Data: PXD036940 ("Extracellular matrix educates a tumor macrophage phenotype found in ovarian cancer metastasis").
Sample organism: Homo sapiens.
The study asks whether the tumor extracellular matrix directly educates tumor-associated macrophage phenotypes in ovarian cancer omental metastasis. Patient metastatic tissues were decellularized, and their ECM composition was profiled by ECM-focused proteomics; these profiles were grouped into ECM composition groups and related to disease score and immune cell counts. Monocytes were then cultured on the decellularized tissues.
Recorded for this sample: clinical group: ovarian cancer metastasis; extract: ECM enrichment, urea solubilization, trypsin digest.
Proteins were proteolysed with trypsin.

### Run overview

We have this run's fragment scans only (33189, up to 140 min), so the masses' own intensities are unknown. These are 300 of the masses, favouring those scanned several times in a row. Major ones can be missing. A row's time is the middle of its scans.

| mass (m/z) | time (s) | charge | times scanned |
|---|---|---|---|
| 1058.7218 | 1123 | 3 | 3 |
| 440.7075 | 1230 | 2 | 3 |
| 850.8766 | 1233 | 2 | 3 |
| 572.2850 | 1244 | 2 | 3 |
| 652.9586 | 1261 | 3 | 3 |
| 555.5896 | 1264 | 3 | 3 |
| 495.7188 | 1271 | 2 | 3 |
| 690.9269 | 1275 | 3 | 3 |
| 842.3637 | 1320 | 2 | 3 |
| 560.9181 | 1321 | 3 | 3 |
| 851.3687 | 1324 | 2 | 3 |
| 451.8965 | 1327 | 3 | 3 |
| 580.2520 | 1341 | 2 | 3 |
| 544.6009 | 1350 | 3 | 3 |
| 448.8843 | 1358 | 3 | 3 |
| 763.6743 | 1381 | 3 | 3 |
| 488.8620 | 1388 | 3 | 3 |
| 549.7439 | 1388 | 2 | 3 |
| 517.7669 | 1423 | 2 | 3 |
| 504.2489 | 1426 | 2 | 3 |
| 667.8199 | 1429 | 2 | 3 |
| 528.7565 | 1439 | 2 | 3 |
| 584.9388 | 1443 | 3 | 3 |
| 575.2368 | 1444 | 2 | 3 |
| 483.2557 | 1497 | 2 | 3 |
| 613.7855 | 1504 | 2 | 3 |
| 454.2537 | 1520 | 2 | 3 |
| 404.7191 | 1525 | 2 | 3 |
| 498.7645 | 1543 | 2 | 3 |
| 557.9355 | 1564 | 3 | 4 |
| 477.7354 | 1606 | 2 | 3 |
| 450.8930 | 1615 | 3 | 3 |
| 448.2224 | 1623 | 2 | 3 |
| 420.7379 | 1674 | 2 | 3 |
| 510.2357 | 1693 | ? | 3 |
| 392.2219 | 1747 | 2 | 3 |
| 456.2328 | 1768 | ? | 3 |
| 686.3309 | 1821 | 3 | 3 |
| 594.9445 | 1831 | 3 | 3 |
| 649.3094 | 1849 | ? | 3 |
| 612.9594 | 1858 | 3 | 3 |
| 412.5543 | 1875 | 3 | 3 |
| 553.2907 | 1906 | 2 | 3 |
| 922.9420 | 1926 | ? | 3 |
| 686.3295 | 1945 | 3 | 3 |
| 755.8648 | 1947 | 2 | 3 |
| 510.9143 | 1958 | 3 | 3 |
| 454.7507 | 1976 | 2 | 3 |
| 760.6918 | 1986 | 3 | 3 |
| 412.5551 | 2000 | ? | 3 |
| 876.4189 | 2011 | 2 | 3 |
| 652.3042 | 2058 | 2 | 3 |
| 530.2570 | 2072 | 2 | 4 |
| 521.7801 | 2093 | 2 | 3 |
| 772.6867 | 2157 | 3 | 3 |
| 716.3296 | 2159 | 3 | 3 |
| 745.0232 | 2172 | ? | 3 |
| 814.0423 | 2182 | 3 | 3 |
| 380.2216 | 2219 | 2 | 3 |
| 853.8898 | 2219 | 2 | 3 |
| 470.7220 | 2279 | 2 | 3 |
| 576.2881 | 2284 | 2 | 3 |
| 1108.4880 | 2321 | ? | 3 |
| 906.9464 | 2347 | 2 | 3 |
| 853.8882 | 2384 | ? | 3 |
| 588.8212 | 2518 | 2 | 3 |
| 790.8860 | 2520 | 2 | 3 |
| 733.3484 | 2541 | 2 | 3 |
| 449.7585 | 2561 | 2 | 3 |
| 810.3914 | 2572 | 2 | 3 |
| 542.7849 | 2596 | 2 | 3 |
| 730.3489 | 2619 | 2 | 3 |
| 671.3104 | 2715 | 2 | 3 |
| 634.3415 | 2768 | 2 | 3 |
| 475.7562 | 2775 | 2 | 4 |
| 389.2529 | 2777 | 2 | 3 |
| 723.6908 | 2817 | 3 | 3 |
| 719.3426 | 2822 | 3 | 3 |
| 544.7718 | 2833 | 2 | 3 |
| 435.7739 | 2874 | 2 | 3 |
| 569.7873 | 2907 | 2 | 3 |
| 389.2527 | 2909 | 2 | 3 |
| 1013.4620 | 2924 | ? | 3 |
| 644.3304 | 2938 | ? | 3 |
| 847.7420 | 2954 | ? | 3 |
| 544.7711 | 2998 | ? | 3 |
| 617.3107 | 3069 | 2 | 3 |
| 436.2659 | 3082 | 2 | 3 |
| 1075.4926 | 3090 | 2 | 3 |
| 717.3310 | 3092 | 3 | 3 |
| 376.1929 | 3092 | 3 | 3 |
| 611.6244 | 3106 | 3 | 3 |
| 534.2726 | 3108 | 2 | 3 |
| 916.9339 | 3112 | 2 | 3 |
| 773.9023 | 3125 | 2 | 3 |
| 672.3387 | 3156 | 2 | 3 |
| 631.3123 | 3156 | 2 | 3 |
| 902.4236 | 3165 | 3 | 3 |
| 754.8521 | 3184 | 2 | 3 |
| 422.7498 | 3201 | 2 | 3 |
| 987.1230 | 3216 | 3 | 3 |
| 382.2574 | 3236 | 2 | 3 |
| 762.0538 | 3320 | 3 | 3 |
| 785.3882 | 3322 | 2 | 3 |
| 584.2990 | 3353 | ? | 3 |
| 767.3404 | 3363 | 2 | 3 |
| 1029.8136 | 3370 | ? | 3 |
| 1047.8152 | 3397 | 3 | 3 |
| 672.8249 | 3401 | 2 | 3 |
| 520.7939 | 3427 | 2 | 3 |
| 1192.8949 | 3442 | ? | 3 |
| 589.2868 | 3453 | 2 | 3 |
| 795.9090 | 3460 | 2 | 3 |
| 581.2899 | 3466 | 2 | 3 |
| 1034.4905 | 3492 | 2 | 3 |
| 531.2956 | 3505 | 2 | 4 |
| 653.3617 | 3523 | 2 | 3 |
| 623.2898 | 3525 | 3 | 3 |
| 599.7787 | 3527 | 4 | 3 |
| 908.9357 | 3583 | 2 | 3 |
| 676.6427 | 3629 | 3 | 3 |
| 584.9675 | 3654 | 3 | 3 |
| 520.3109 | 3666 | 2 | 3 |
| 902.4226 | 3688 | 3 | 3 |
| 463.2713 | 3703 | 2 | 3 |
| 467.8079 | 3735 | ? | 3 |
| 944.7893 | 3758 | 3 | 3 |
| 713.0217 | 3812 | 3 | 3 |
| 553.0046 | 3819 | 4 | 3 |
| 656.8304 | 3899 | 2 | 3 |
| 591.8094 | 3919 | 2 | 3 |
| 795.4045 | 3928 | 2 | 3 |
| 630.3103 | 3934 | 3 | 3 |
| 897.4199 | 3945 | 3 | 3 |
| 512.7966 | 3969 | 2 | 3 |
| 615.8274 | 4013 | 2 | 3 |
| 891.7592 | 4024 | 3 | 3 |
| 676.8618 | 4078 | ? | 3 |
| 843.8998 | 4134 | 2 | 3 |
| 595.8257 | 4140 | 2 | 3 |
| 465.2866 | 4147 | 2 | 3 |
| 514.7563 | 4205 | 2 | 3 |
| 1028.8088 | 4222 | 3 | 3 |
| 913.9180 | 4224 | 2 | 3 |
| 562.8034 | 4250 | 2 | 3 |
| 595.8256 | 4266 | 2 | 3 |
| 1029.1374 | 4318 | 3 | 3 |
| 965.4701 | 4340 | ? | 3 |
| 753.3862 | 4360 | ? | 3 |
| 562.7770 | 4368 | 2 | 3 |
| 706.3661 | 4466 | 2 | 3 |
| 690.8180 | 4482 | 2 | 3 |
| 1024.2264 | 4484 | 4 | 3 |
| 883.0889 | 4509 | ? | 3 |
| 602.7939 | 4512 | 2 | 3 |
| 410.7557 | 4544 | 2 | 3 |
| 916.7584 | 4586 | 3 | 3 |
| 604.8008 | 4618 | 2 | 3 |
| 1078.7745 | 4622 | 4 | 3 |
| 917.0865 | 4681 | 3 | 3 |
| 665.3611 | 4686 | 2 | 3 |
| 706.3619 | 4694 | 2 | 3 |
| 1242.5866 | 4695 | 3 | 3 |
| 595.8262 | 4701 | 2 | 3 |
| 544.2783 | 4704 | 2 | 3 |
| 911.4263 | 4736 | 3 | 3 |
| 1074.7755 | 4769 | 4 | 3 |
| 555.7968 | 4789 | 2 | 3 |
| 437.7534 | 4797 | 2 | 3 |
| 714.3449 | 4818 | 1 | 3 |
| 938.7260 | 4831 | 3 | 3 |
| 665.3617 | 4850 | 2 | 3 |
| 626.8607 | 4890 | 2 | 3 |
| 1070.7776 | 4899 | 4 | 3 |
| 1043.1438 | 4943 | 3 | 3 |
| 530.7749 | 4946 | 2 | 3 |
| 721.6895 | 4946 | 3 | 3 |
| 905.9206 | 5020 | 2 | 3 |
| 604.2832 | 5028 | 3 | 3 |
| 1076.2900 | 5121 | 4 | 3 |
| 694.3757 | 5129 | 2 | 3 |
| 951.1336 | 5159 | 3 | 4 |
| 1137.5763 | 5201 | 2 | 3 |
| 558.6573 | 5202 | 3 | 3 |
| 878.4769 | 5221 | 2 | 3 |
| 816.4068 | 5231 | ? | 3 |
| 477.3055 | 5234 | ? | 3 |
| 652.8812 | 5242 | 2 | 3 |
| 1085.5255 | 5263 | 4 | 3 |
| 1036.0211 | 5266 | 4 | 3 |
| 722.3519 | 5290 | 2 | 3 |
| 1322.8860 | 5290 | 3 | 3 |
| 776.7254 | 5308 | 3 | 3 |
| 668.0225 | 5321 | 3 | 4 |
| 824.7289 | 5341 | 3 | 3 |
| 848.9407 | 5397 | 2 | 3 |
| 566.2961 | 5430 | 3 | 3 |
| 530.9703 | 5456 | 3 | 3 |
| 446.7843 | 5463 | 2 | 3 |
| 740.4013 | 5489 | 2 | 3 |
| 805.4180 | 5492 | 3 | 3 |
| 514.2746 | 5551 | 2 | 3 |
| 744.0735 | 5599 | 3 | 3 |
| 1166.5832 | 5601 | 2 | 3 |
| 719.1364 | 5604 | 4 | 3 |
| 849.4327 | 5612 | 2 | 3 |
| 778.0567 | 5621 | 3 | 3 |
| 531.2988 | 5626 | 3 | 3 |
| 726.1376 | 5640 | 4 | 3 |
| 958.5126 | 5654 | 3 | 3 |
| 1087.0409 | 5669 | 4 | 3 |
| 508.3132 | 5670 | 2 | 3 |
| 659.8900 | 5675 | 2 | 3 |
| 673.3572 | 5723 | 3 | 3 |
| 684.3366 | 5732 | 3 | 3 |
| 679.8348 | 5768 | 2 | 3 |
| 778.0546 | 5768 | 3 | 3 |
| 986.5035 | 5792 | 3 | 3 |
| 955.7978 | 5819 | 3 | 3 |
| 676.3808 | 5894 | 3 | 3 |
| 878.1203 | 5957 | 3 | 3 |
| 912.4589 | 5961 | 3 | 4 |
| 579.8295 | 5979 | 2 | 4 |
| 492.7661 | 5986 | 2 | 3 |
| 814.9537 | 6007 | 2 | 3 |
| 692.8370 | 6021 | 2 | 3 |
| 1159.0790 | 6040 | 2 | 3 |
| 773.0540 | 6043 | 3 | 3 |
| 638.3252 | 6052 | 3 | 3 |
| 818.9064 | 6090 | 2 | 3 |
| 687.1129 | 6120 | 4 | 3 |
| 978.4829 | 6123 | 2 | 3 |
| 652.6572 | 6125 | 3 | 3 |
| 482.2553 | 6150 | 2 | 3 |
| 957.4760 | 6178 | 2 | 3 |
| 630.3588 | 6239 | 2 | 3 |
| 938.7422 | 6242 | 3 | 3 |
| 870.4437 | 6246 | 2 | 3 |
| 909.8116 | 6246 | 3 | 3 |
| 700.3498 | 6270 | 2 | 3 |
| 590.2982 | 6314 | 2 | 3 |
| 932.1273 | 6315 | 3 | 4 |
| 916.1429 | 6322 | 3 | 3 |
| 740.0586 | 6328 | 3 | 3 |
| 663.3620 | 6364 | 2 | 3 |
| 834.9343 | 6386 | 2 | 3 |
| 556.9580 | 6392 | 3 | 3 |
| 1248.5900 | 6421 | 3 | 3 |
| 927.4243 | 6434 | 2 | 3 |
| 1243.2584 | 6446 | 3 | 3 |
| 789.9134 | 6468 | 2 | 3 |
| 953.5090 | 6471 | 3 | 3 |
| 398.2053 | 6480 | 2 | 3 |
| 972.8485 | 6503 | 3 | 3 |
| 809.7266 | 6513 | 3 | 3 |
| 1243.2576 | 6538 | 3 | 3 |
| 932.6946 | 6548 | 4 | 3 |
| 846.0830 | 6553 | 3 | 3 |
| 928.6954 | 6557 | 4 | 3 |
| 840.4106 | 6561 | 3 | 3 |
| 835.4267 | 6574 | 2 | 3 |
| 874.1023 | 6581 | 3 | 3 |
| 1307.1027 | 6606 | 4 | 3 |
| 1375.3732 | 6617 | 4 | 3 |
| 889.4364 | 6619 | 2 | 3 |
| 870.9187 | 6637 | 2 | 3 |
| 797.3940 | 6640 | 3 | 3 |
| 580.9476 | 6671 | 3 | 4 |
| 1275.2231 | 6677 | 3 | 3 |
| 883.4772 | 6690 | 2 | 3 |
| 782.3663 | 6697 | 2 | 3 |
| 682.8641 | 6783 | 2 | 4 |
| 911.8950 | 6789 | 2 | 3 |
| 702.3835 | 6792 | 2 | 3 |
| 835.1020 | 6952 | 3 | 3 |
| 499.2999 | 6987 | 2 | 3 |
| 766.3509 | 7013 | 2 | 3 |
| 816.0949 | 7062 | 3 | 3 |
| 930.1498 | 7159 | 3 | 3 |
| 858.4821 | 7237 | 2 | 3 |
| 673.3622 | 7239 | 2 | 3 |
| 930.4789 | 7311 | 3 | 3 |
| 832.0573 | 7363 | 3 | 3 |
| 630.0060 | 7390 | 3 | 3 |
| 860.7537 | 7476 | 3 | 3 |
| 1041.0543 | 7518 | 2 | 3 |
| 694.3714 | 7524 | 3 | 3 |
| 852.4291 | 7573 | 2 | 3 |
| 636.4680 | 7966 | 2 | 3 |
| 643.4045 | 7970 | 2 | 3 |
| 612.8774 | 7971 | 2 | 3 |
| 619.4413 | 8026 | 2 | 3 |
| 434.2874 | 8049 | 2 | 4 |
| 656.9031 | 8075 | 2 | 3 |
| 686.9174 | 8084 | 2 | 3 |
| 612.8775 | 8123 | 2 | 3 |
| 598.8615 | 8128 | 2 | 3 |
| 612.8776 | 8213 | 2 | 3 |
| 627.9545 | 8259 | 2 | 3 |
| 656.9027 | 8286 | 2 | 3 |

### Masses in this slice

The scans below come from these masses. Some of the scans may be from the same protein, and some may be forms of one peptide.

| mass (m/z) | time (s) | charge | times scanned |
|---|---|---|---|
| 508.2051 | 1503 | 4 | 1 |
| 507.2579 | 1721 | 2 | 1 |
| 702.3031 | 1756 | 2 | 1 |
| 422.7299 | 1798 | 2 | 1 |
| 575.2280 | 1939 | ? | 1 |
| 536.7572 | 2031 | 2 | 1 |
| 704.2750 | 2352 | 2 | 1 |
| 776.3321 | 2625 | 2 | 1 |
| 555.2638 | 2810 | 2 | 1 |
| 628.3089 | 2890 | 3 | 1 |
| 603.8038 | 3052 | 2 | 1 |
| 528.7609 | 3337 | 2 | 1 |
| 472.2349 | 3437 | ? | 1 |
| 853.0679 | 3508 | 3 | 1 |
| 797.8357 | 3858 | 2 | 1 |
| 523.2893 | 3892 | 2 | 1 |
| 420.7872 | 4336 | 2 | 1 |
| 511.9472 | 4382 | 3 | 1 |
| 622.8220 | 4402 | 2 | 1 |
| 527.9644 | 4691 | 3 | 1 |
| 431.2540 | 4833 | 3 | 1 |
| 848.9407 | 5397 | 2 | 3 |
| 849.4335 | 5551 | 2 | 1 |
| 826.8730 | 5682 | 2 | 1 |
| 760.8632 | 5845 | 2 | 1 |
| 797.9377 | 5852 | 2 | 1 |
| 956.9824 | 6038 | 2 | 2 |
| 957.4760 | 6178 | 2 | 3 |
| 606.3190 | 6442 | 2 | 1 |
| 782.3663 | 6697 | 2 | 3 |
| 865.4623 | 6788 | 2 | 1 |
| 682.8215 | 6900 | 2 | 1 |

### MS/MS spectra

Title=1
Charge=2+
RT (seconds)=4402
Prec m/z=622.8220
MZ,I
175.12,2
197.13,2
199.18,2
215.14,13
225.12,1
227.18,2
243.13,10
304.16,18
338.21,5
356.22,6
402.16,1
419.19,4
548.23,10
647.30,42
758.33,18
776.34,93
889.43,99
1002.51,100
Peak identities: 175.12 y1, 304.16 y2, 419.19 y3, 548.23 y4, 647.30 y5, 776.34 y6, 889.43 y7, 1002.51 y8, 243.13 b2, 356.22 b3, 402.16 y3-NH3, 758.33 y6-H2O, 225.12 b2-H2O, 338.21 b3-H2O, 215.14 a2, 199.18 int IL-CO, 227.18 int IL
Best match: EILLQ[+0.9840]VEDER, 99%

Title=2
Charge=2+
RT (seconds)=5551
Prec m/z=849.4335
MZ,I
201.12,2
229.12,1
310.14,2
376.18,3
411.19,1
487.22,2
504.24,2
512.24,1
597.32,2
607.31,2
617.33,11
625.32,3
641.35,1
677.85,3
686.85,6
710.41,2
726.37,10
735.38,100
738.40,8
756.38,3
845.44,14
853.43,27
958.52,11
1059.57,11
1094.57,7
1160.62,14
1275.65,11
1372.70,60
Peak identities: 376.18 y3, 504.24 y4, 617.33 y5, 845.44 y7, 958.52 y8, 1059.57 y9, 1160.62 y10, 1275.65 y11, 1372.70 y12, 686.85 y12²⁺, 735.38 y13²⁺, 229.12 b2, 853.43 b8, 487.22 y4-NH3, 677.85 y12-H2O²⁺, 726.37 y13-H2O²⁺, 201.12 a2, 310.14 int PPD, 411.19 int PPDT, 512.24 int PPDTT, 625.32 int PPDTTL, 641.35 int PDTTLL
Best match: DLPPDTTLLDLQNN[+0.9840]K, 65%; alternatively DLPPDTTLLDLQN[+0.9840]NK, 35%
Positional isomers that this scan does not fully resolve.

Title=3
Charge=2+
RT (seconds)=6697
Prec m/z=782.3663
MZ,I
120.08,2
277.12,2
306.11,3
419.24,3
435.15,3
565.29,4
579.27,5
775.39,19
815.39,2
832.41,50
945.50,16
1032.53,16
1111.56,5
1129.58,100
Peak identities: 419.24 y3, 579.27 y4, 775.39 y6, 832.41 y7, 945.50 y8, 1032.53 y9, 1129.58 y10, 565.29 y10²⁺, 306.11 b2, 435.15 b3, 815.39 y7-NH3, 1111.56 y10-H2O, 277.12 int FE, 120.08 imm. F
Best match: [+43.0058]-DFEPSLGPVC[+57.0215]PFR, 85%

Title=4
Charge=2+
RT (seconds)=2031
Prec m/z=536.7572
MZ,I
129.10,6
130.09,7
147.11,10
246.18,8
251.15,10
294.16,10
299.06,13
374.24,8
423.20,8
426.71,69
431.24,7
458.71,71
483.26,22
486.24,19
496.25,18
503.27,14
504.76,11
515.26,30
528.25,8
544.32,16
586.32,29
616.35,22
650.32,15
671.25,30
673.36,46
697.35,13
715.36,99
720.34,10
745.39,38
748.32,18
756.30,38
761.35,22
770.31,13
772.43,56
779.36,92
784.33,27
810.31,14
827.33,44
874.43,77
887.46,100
Peak identities: 147.11 y1, 246.18 y2, 374.24 y4, 650.32 y6, 779.36 y7, 458.71 y8²⁺, 294.16 b2, 423.20 b3, 756.30 b6, 827.33 b7, 130.09 y1-NH3, 586.32 y6-CH4SO, 715.36 y7-CH4SO, 761.35 y7-H2O, 426.71 y8-CH4SO²⁺, 129.10 a1, 504.76 precursor-CH4SO²⁺, 528.25 precursor-NH3²⁺
Best match: [+43.0058]-LHEM[+15.9949]EGAVK, 85%

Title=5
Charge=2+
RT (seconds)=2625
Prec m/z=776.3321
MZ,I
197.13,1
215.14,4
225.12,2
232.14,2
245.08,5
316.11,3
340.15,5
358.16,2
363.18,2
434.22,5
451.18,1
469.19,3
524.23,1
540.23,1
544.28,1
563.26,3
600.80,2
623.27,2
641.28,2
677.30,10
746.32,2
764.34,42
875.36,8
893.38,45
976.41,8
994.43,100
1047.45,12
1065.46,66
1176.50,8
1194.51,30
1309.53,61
Peak identities: 232.14 y2, 363.18 y3, 434.22 y4, 563.26 y5, 677.30 y6, 764.34 y7, 893.38 y8, 994.43 y9, 1065.46 y10, 1194.51 y11, 1309.53 y12, 358.16 b3, 875.36 b8, 976.41 y9-H2O, 1047.45 y10-H2O, 524.23 y10-H2O²⁺, 1176.50 y11-H2O, 225.12 b2-H2O, 340.15 b3-H2O, 469.19 b4-H2O, 540.23 b5-H2O, 641.28 b6-H2O, 215.14 a2, 245.08 int DE, 316.11 int DEA
Best match: ELDEATESNEAMGR, 99%

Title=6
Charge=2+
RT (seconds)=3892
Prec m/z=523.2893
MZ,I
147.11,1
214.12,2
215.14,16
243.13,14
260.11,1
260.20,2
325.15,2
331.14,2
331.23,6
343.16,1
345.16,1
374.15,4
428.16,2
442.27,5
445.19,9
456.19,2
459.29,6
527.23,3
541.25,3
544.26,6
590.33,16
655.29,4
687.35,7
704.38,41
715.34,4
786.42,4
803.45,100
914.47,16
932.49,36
Peak identities: 147.11 y1, 260.20 y2, 331.23 y3, 459.29 y4, 590.33 y5, 704.38 y6, 803.45 y7, 932.49 y8, 243.13 b2, 715.34 b6, 442.27 y4-NH3, 687.35 y6-NH3, 786.42 y7-NH3, 914.47 y8-H2O, 215.14 a2, 214.12 int VN, 260.11 int MQ, 325.15 int EVN-H2O, 331.14 int MQA, 343.16 int EVN, 345.16 int VNM, 374.15 int NMQ, 445.19 int NMQA
Best match: LEVNMQALK, 99%

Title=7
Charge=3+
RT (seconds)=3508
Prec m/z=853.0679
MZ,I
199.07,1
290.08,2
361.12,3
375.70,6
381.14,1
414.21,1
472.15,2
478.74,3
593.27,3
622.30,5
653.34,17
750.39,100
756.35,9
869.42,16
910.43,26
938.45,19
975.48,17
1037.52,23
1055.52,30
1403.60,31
Peak identities: 653.34 y6, 750.39 y7, 375.70 y7²⁺, 910.43 y8, 1403.60 y13, 414.21 b3, 756.35 b6, 869.42 b7, 478.74 b8²⁺, 1055.52 b9, 938.45 b8-H2O, 1037.52 b9-H2O
Best match: YLHNNNISVVGSSDFC[+57.0215]PPGHNTK, 90%

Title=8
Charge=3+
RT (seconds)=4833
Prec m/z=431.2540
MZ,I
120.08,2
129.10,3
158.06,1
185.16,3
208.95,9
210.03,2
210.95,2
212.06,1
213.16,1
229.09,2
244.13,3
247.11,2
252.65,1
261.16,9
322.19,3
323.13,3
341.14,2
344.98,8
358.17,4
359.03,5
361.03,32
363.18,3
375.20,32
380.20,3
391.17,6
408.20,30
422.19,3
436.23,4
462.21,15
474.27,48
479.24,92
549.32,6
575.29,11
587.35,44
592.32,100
Peak identities: 261.16 y2, 375.20 y3, 474.27 y4, 587.35 y5, 158.06 b1, 408.20 b3, 479.24 b4, 592.32 b5, 129.10 y1-H2O, 244.13 y2-NH3, 358.17 y3-NH3, 391.17 b3-NH3, 462.21 b4-NH3, 575.29 b5-NH3, 380.20 a3, 185.16 int LV-CO, 213.16 int LV, 229.09 int NN, 322.19 int LHA
Best match: [+43.0058]-NLHALILVNNK, 85%

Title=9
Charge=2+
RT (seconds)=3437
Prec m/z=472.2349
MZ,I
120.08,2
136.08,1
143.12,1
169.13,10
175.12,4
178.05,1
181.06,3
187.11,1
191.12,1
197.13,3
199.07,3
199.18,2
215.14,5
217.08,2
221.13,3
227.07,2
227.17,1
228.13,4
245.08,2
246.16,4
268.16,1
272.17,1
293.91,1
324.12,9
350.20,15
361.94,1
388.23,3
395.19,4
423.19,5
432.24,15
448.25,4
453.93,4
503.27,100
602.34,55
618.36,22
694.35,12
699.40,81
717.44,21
Peak identities: 175.12 y1, 246.16 y2, 432.24 y3, 503.27 y4, 602.34 y5, 699.40 y6, 350.20 y6²⁺, 245.08 b2, 227.07 b2-H2O, 324.12 b3-H2O, 423.19 b4-H2O, 217.08 a2, 169.13 int PV-CO, 197.13 int PV, 268.16 int PVA
Best match: EDPVAWAR, 99%

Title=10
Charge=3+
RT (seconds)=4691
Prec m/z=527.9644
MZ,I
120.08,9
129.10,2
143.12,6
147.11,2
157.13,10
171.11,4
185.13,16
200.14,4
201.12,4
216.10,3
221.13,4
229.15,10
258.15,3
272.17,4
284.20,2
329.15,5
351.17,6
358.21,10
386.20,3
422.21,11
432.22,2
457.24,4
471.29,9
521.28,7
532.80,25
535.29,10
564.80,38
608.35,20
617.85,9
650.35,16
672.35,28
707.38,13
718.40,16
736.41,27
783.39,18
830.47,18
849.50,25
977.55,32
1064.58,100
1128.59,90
Peak identities: 147.11 y1, 351.17 y3, 422.21 y4, 535.29 y5, 672.35 y6, 521.28 y10²⁺, 1128.59 y11, 564.80 y11²⁺, 185.13 b2, 284.20 b3, 718.40 b15²⁺, 129.10 y1-H2O, 358.21 y4-CH4SO, 471.29 y5-CH4SO, 608.35 y6-CH4SO, 736.41 y7-CH4SO, 783.39 y7-NH3, 977.55 y10-CH4SO, 1064.58 y11-CH4SO, 532.80 y11-CH4SO²⁺, 157.13 a2, 143.12 int AV-CO, 171.11 int AV, 201.12 int IS, 216.10 int SGA, 258.15 int GIS
Best match: IAVGISGAIQHLAGM[+15.9949]K, 99%

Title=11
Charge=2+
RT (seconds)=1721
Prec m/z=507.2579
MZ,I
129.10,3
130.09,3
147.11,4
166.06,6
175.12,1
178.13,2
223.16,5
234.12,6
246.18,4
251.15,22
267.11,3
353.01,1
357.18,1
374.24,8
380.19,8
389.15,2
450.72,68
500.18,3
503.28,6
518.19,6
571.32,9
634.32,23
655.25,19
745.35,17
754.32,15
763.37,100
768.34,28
Relative to scan 4, the neutral mass is about 59.00 Da lighter. Recurring here: scan 4's y1, y2 and y4. Shifted by that mass: that scan's b7 to 768.34.
Peak identities: 147.11 y1, 246.18 y2, 374.24 y4, 503.28 y5, 634.32 y6, 763.37 y7, 450.72 y8²⁺, 251.15 b2, 380.19 b3, 768.34 b7, 129.10 y1-H2O, 130.09 y1-NH3, 745.35 y7-H2O, 223.16 a2, 267.11 int HE, 357.18 int EGAV, 389.15 int MEGA
Best match: LHEMEGAVK, 99%

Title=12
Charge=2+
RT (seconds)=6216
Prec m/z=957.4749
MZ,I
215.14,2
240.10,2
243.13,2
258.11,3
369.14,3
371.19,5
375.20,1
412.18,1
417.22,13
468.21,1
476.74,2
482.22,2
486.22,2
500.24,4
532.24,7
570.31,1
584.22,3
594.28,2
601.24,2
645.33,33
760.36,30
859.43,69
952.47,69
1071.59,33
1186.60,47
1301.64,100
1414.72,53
Peak identities: 417.22 y3, 532.24 y4, 645.33 y5, 760.36 y6, 859.43 y7, 1071.59 y9, 1186.60 y10, 1301.64 y11, 1414.72 y12, 243.13 b2, 371.19 b3, 500.24 b4, 482.22 b4-H2O, 215.14 a2, 258.11 int Q[+0.9840]Q, 486.22 int QELD
Best match: LQ[+0.9840]QELDDLVVDLDNQR, 98%

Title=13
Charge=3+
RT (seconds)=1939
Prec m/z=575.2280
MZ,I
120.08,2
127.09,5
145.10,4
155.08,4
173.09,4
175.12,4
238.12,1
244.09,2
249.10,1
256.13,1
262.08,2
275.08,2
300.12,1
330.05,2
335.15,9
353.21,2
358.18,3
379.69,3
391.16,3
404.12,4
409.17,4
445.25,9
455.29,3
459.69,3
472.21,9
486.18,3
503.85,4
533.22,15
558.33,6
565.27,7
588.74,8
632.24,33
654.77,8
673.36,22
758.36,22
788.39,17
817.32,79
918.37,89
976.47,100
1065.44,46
Peak identities: 175.12 y1, 335.15 y2, 472.21 y3, 632.24 y4, 817.32 y6, 409.17 y6²⁺, 918.37 y7, 459.69 y7²⁺, 1065.44 y8, 533.22 y8²⁺, 654.77 y10²⁺, 155.08 b2, 256.13 b3, 588.74 y9-H2O²⁺, 238.12 b3-H2O, 127.09 a2, 244.09 int NE, 262.08 int TC[+57.0215], 275.08 int C[+57.0215]N, 391.16 int NEF, 404.12 int C[+57.0215]NE, 120.08 imm. F
Best match: GPTC[+57.0215]NEFTGQC[+57.0215]HC[+57.0215]R, 99%

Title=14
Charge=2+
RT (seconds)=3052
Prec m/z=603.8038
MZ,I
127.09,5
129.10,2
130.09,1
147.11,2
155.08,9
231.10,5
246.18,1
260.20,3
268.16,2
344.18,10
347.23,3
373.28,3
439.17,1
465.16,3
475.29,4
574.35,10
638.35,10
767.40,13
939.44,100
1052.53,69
Peak identities: 147.11 y1, 246.18 y2, 347.23 y3, 475.29 y4, 638.35 y5, 767.40 y6, 939.44 y8, 1052.53 y9, 155.08 b2, 268.16 b3, 129.10 y1-H2O, 130.09 y1-NH3, 127.09 a2
Best match: GPLGDQ[+0.9840]YQTVK, 99%

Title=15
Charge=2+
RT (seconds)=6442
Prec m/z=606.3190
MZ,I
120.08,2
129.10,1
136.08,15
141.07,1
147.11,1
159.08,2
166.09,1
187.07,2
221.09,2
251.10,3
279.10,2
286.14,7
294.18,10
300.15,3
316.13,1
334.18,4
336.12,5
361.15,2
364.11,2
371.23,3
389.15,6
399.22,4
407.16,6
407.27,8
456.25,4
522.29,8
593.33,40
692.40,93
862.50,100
Peak identities: 147.11 y1, 294.18 y2, 407.27 y3, 522.29 y4, 593.33 y5, 692.40 y6, 862.50 y8, 187.07 b2, 407.16 b4, 129.10 y1-H2O, 389.15 b4-H2O, 159.08 a2, 221.09 int YG, 251.10 int DY-CO, 279.10 int DY, 286.14 int VAD, 300.15 int ADL, 334.18 int YGI, 336.12 int DYG, 399.22 int IVAD, 120.08 imm. F, 136.08 imm. Y
Best match: ADYGIVADLFK, 99%

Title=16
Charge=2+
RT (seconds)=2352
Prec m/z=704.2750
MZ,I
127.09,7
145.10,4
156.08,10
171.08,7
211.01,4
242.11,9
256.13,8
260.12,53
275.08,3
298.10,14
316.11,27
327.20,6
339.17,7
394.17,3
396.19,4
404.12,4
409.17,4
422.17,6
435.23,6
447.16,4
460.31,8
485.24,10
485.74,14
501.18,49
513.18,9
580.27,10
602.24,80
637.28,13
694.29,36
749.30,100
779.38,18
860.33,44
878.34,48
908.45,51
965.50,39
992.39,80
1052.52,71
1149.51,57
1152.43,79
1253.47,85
Relative to scan 13, the neutral mass is about 316.13 Da lighter. Shared peaks include that scan's b3. Moved by the same mass: scan 13's y3 to 156.08 (y1 here), y4 to 316.11 (y2 here), y6 to 501.18 (y4 here), y7 to 602.24 (y5 here), y8 to 749.30 (y6 here).
Peak identities: 156.08 y1, 316.11 y2, 501.18 y4, 602.24 y5, 749.30 y6, 878.34 y7, 992.39 y8, 1152.43 y9, 1253.47 y10, 256.13 b3, 298.10 y2-H2O, 860.33 y7-H2O, 513.18 b5-NH3, 127.09 a2, 275.08 int C[+57.0215]N, 447.16 int TGQC[+57.0215]
Best match: GPTC[+57.0215]NEFTGQC[+57.0215]H, 99%

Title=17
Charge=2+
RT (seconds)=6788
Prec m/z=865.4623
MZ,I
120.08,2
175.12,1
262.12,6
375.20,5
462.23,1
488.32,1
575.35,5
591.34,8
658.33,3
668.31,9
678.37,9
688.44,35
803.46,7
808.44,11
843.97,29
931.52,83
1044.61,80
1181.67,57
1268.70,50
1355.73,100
Peak identities: 175.12 y1, 488.32 y4, 575.35 y5, 688.44 y6, 803.46 y7, 931.52 y8, 1044.61 y9, 1181.67 y10, 591.34 y10²⁺, 1268.70 y11, 1355.73 y12, 678.37 y12²⁺, 808.44 y14²⁺, 262.12 b2, 375.20 b3, 462.23 b4, 668.31 b6-H2O, 120.08 imm. F
Best match: [+43.0058]-AFLSSHLQDLSTIVR, 90%

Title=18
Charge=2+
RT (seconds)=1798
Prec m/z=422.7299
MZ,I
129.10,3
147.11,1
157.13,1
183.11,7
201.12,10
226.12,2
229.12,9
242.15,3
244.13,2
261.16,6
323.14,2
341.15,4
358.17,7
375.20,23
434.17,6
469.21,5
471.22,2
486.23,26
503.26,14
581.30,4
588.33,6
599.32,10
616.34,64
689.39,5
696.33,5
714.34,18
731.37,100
Peak identities: 147.11 y1, 261.16 y2, 375.20 y3, 503.26 y4, 616.34 y5, 731.37 y6, 229.12 b2, 129.10 y1-H2O, 244.13 y2-NH3, 358.17 y3-NH3, 486.23 y4-NH3, 599.32 y5-NH3, 714.34 y6-NH3, 201.12 a2, 242.15 int LQ, 471.22 int DLQN
Best match: LDLQNNK, 99%

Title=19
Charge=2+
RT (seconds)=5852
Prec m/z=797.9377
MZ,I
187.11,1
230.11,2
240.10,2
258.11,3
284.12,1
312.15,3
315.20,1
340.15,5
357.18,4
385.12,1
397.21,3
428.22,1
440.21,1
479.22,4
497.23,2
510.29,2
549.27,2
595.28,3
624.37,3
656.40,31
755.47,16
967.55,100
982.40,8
Peak identities: 656.40 y6, 755.47 y7, 967.55 y9, 258.11 b2, 357.18 b3, 428.22 b4, 240.10 b2-H2O, 340.15 b3-NH3, 497.23 b5-H2O, 230.11 a2, 284.12 int PAD, 312.15 int PDV, 397.21 int PADL, 510.29 int PADLL, 595.28 int PDVPAD
Best match: QEVASLPDVPADLLK, 90%

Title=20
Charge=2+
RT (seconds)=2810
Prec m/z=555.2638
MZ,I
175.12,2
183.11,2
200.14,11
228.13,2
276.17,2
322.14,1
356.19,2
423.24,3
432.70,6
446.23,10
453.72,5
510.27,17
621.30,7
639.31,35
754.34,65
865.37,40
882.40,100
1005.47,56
Peak identities: 175.12 y1, 276.17 y2, 423.24 y3, 510.27 y4, 639.31 y5, 754.34 y6, 882.40 y7, 228.13 b2, 356.19 b3, 621.30 y5-H2O, 865.37 y7-NH3, 432.70 y7-H2O²⁺, 200.14 a2
Best match: NLQDESFTR, 99%

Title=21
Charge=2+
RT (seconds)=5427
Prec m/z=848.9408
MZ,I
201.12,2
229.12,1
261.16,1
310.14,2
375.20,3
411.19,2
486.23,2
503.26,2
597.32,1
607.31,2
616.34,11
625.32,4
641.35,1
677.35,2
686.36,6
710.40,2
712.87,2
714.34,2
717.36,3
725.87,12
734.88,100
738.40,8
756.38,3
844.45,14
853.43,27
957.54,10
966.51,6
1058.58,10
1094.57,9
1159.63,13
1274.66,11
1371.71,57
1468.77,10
Relative to scan 18, the neutral mass is about 852.42 Da heavier. Shared peaks include scan 18's y2, y3, y4 and y5.
Peak identities: 261.16 y2, 375.20 y3, 503.26 y4, 616.34 y5, 844.45 y7, 957.54 y8, 1058.58 y9, 1159.63 y10, 1274.66 y11, 1371.71 y12, 686.36 y12²⁺, 1468.77 y13, 734.88 y13²⁺, 229.12 b2, 853.43 b8, 966.51 b9, 486.23 y4-NH3, 714.34 y6-NH3, 677.35 y12-H2O²⁺, 725.87 y13-H2O²⁺, 201.12 a2, 310.14 int PPD, 411.19 int PPDT, 625.32 int PPDTTL, 641.35 int PDTTLL
Best match: DLPPDTTLLDLQNNK, 99%

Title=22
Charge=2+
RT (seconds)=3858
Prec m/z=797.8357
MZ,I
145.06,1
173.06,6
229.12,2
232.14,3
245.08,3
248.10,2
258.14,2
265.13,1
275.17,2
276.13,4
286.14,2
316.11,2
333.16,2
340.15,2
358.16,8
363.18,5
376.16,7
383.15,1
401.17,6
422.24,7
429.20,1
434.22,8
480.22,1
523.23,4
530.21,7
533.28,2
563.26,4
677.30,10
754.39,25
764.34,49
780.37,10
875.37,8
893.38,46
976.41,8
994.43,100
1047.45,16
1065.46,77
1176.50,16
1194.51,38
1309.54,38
Compared with scan 5, the neutral mass is about 43.01 Da heavier. Shared peaks include scan 5's y5, y6, y7, y8, y9, y10, y11 and y12. Shifted by that mass: that scan's b3 to 401.17.
Peak identities: 232.14 y2, 363.18 y3, 434.22 y4, 563.26 y5, 677.30 y6, 764.34 y7, 893.38 y8, 994.43 y9, 1065.46 y10, 1194.51 y11, 1309.54 y12, 173.06 b1, 286.14 b2, 401.17 b3, 530.21 b4, 875.37 y8-H2O, 976.41 y9-H2O, 1047.45 y10-H2O, 1176.50 y11-H2O, 383.15 b3-H2O, 145.06 a1, 258.14 a2, 229.12 int LD, 245.08 int DE, 316.11 int DEA, 340.15 int LDE-H2O, 358.16 int LDE, 429.20 int LDEA
Best match: [+43.0058]-ELDEATESNEAMGR, 90%

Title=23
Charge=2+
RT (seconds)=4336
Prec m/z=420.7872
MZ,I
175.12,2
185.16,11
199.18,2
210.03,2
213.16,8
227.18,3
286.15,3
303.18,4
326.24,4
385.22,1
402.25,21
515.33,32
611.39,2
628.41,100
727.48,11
Peak identities: 175.12 y1, 303.18 y3, 402.25 y4, 515.33 y5, 628.41 y6, 213.16 b2, 326.24 b3, 286.15 y3-NH3, 385.22 y4-NH3, 611.39 y6-NH3, 185.16 a2, 199.18 int II-CO, 227.18 int II
Best match: VIILVAGR, 98%

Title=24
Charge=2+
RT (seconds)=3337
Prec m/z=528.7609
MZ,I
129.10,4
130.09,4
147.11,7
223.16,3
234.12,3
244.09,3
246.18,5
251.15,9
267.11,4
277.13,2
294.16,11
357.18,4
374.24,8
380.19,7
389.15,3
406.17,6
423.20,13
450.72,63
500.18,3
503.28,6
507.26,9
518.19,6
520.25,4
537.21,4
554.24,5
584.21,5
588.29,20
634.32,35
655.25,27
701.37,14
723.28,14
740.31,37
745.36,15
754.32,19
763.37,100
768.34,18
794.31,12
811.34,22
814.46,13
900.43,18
Compared with scan 4, this peptide measures about 15.99 Da lighter. Shared peaks include that scan's b2, b3, y1, y2 and y4. Shifted by that mass, divided by the ion's charge: scan 4's b6 to 740.31, b7 to 811.34, y6 to 634.32, y7 to 763.37, y8²⁺ to 450.72.
Peak identities: 147.11 y1, 246.18 y2, 374.24 y4, 503.28 y5, 634.32 y6, 763.37 y7, 900.43 y8, 450.72 y8²⁺, 294.16 b2, 423.20 b3, 554.24 b4, 740.31 b6, 811.34 b7, 406.17 b7²⁺, 130.09 y1-NH3, 745.36 y7-H2O, 129.10 a1, 520.25 precursor-NH3²⁺, 267.11 int HE, 357.18 int EGAV, 389.15 int MEGA
Best match: [+43.0058]-LHEMEGAVK, 90%

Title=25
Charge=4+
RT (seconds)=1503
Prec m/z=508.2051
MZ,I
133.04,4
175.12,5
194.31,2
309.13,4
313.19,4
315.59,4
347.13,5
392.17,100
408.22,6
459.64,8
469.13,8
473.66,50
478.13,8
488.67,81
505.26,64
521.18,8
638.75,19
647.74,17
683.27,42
Peak identities: 175.12 y1, 392.17 y3, 505.26 y4, 309.13 b3, 647.74 b12²⁺, 683.27 b13²⁺, 638.75 b12-H2O²⁺, 133.04 imm. C(cam)
Best match: NGHADEC[+57.0215]NTHTGAC[+57.0215]LGC[+57.0215]R, 90%

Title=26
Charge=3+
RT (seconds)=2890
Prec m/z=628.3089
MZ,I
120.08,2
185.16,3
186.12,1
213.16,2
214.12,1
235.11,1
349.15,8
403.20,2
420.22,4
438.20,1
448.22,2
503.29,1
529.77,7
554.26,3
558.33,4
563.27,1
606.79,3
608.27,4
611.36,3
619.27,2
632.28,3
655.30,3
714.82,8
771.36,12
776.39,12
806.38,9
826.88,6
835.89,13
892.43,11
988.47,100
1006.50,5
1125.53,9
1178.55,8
Peak identities: 503.29 y4, 776.39 y7, 988.47 y9, 1125.53 y10, 563.27 y10²⁺, 606.79 y11²⁺, 714.82 y13²⁺, 771.36 y14²⁺, 835.89 y15²⁺, 892.43 y16²⁺, 213.16 b2, 826.88 y15-H2O²⁺, 185.16 a2
Best match: VLELSESHPDSGEQTVR, 99%

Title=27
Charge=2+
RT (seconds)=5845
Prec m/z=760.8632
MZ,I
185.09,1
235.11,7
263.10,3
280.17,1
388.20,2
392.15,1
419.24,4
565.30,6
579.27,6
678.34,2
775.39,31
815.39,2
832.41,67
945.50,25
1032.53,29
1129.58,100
Against scan 3, the neutral mass is about 43.01 Da lighter. Recurring here: that scan's y3, y4, y6, y7, y8, y9, y10 and y10²⁺. Shifted by that mass: that scan's b2 to 263.10, b3 to 392.15.
Peak identities: 419.24 y3, 579.27 y4, 678.34 y5, 775.39 y6, 388.20 y6²⁺, 832.41 y7, 945.50 y8, 1032.53 y9, 1129.58 y10, 565.30 y10²⁺, 263.10 b2, 392.15 b3, 815.39 y7-NH3, 235.11 a2, 185.09 int PS
Best match: DFEPSLGPVC[+57.0215]PFR, 99%

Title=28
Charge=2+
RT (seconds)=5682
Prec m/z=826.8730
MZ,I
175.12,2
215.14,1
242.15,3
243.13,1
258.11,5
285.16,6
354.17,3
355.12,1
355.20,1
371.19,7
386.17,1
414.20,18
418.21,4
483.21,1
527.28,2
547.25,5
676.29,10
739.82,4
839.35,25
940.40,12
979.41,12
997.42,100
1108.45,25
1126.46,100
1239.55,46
Peak identities: 175.12 y1, 418.21 y3, 547.25 y4, 676.29 y5, 839.35 y6, 940.40 y7, 997.42 y8, 1126.46 y9, 1239.55 y10, 285.16 b2, 414.20 b3, 527.28 b4, 979.41 y8-H2O, 1108.45 y9-H2O, 739.82 y12-H2O²⁺, 215.14 int EL-CO, 243.13 int EL, 258.11 int QE, 371.19 int QEL
Best match: [+43.0058]-LQELEGTYEENER, 90%

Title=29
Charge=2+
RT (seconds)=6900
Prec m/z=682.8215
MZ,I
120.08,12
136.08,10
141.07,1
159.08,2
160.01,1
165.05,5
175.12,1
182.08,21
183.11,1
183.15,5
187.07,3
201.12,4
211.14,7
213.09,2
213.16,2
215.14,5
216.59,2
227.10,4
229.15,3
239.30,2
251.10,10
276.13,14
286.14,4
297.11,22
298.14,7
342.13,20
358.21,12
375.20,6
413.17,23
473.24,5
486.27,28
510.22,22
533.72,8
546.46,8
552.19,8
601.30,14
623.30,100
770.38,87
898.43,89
Peak identities: 182.08 y1, 297.11 y2, 213.09 b2, 342.13 b3, 413.17 b4, 510.22 b5, 623.30 b6, 770.38 b7, 898.43 b8, 159.08 int AD-CO, 183.15 int PI-CO, 187.07 int AD, 211.14 int PI, 227.10 int PE, 276.13 int FQ, 286.14 int VAD, 298.14 int PEA, 358.21 int PIF, 486.27 int PIFQ, 120.08 imm. F, 136.08 imm. Y
Best match: DPEAPIFQVADY, 99%

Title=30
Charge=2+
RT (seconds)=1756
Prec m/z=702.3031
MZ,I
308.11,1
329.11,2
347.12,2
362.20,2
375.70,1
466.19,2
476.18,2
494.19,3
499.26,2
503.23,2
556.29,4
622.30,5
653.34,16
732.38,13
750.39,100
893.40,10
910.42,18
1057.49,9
Compared with scan 7, this peptide measures about 1153.59 Da lighter. Shared peaks include that scan's y6, y7, y7²⁺ and y8.
Peak identities: 362.20 y3, 499.26 y4, 556.29 y5, 653.34 y6, 750.39 y7, 375.70 y7²⁺, 910.42 y8, 1057.49 y9, 347.12 b4, 494.19 b5, 732.38 y7-H2O, 893.40 y8-NH3, 329.11 b4-H2O, 476.18 b5-H2O, 466.19 a5, 308.11 int FC[+57.0215], 503.23 int PPGHN
Best match: GSSDFC[+57.0215]PPGHNTK, 99%

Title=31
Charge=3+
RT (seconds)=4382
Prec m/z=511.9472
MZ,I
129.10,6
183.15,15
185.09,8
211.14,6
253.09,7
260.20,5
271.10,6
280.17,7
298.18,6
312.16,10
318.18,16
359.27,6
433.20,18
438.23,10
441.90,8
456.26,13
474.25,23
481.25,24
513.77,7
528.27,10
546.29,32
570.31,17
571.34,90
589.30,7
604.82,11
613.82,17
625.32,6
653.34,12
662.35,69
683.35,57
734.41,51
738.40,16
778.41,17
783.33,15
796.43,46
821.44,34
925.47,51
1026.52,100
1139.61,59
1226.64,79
Peak identities: 318.18 y3, 433.20 y4, 546.29 y5, 683.35 y6, 796.43 y7, 925.47 y8, 1026.52 y9, 513.77 y9²⁺, 1139.61 y10, 570.31 y10²⁺, 1226.64 y11, 613.82 y11²⁺, 662.35 y12²⁺, 441.90 y12³⁺, 211.14 b2, 738.40 b7, 129.10 y1-H2O, 528.27 y5-H2O, 604.82 y11-H2O²⁺, 653.34 y12-H2O²⁺, 183.15 a2, 185.09 int PS, 280.17 int PSL-H2O, 298.18 int PSL, 625.32 int PPSLTE
Best match: LPPSLTELHLDGNK, 99%

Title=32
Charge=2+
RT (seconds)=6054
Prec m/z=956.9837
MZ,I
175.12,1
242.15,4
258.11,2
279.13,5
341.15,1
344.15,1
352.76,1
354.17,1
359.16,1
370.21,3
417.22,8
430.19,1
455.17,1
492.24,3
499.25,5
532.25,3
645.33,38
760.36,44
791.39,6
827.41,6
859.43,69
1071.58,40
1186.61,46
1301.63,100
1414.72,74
Compared with scan 12, the neutral mass is about 0.98 Da lighter. Shared peaks include scan 12's y4, y5, y6, y7, y9, y10, y11 and y12. Shifted by that mass: that scan's b2 to 242.15, b3 to 370.21, b4 to 499.25.
Peak identities: 175.12 y1, 417.22 y3, 532.25 y4, 645.33 y5, 760.36 y6, 859.43 y7, 1071.58 y9, 1186.61 y10, 1301.63 y11, 1414.72 y12, 242.15 b2, 370.21 b3, 499.25 b4, 827.41 y14-H2O²⁺, 258.11 int QE, 344.15 int LDD
Best match: LQQELDDLVVDLDNQR, 99%

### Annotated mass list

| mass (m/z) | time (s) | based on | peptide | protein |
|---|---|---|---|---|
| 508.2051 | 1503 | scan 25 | NGHADEC[+57.0215]NTHTGAC[+57.0215]LGC[+57.0215]R | LAMB2 |
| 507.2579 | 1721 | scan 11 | LHEMEGAVK | MYH11 |
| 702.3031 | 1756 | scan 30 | GSSDFC[+57.0215]PPGHNTK | DCN |
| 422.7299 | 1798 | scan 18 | LDLQNNK | DCN (or a close relative) |
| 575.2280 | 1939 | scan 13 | GPTC[+57.0215]NEFTGQC[+57.0215]HC[+57.0215]R | LAMB2 |
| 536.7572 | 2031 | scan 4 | [+43.0058]-LHEM[+15.9949]EGAVK | MYH11 |
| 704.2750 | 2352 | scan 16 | GPTC[+57.0215]NEFTGQC[+57.0215]H | LAMB2 |
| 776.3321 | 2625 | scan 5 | ELDEATESNEAMGR | MYH11 |
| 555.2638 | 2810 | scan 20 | NLQDESFTR | PHB2 |
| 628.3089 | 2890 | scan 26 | VLELSESHPDSGEQTVR | PDGFRB |
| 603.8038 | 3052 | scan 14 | GPLGDQ[+0.9840]YQTVK | LAMB2 |
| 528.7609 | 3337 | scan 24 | [+43.0058]-LHEMEGAVK | MYH11 |
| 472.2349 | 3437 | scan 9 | EDPVAWAR | SUSD2 |
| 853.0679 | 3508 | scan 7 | YLHNNNISVVGSSDFC[+57.0215]PPGHNTK | DCN |
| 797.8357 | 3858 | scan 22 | [+43.0058]-ELDEATESNEAMGR | MYH11 |
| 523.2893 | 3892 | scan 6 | LEVNMQALK | MYH11 |
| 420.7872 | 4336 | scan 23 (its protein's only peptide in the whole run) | VIILVAGR | APH1A (rests on one peptide) |
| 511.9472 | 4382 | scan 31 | LPPSLTELHLDGNK | DCN |
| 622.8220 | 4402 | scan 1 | EILLQ[+0.9840]VEDER | MYH11 |
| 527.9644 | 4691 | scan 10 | IAVGISGAIQHLAGM[+15.9949]K | ETFA |
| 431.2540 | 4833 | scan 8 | [+43.0058]-NLHALILVNNK | DCN |
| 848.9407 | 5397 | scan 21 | DLPPDTTLLDLQNNK | DCN |
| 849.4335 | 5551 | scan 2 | DLPPDTTLLDLQNN[+0.9840]K (site uncertain) | DCN |
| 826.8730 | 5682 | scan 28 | [+43.0058]-LQELEGTYEENER | LAMB2 |
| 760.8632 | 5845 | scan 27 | DFEPSLGPVC[+57.0215]PFR | DCN |
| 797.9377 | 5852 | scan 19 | QEVASLPDVPADLLK | ASPH |
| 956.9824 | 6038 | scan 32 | LQQELDDLVVDLDNQR | MYH11 |
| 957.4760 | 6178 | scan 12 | LQ[+0.9840]QELDDLVVDLDNQR | MYH11 |
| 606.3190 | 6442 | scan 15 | ADYGIVADLFK | ETFA |
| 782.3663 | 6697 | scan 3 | [+43.0058]-DFEPSLGPVC[+57.0215]PFR | DCN |
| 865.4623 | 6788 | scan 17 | [+43.0058]-AFLSSHLQDLSTIVR | COL15A1 |
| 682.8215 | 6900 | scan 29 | DPEAPIFQVADY | ETFA |

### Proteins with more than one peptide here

- Scans 1, 4, 5, 6, 11, 12, 22, 24 and 32: 5 peptides of Myosin-11 (MYH11, P35749). These scans cover residues 1425-1440, 1565-1573, 1801-1809, 1853-1862 and 1906-1919 of its 1972 residues.
- Scans 2, 3, 7, 8, 18, 21, 27, 30 and 31: 7 peptides of Decorin (DCN, P07585). These scans cover residues 45-57, 78-92, 106-116, 219-232 and 298-320 of its 359 residues. 1 of the peptides could also come from a close relative.
- Scans 10, 15 and 29: 3 peptides of Electron transfer flavoprotein subunit alpha, mitochondrial (ETFA, P13804). These scans cover residues 276-291 and 302-321 of its 333 residues.
- Scans 13, 14, 16, 25 and 28: 5 peptides of Laminin subunit beta-2 (LAMB2, P55268). These scans cover residues 880-897, 1104-1117, 1704-1714 and 1752-1764 of its 1798 residues.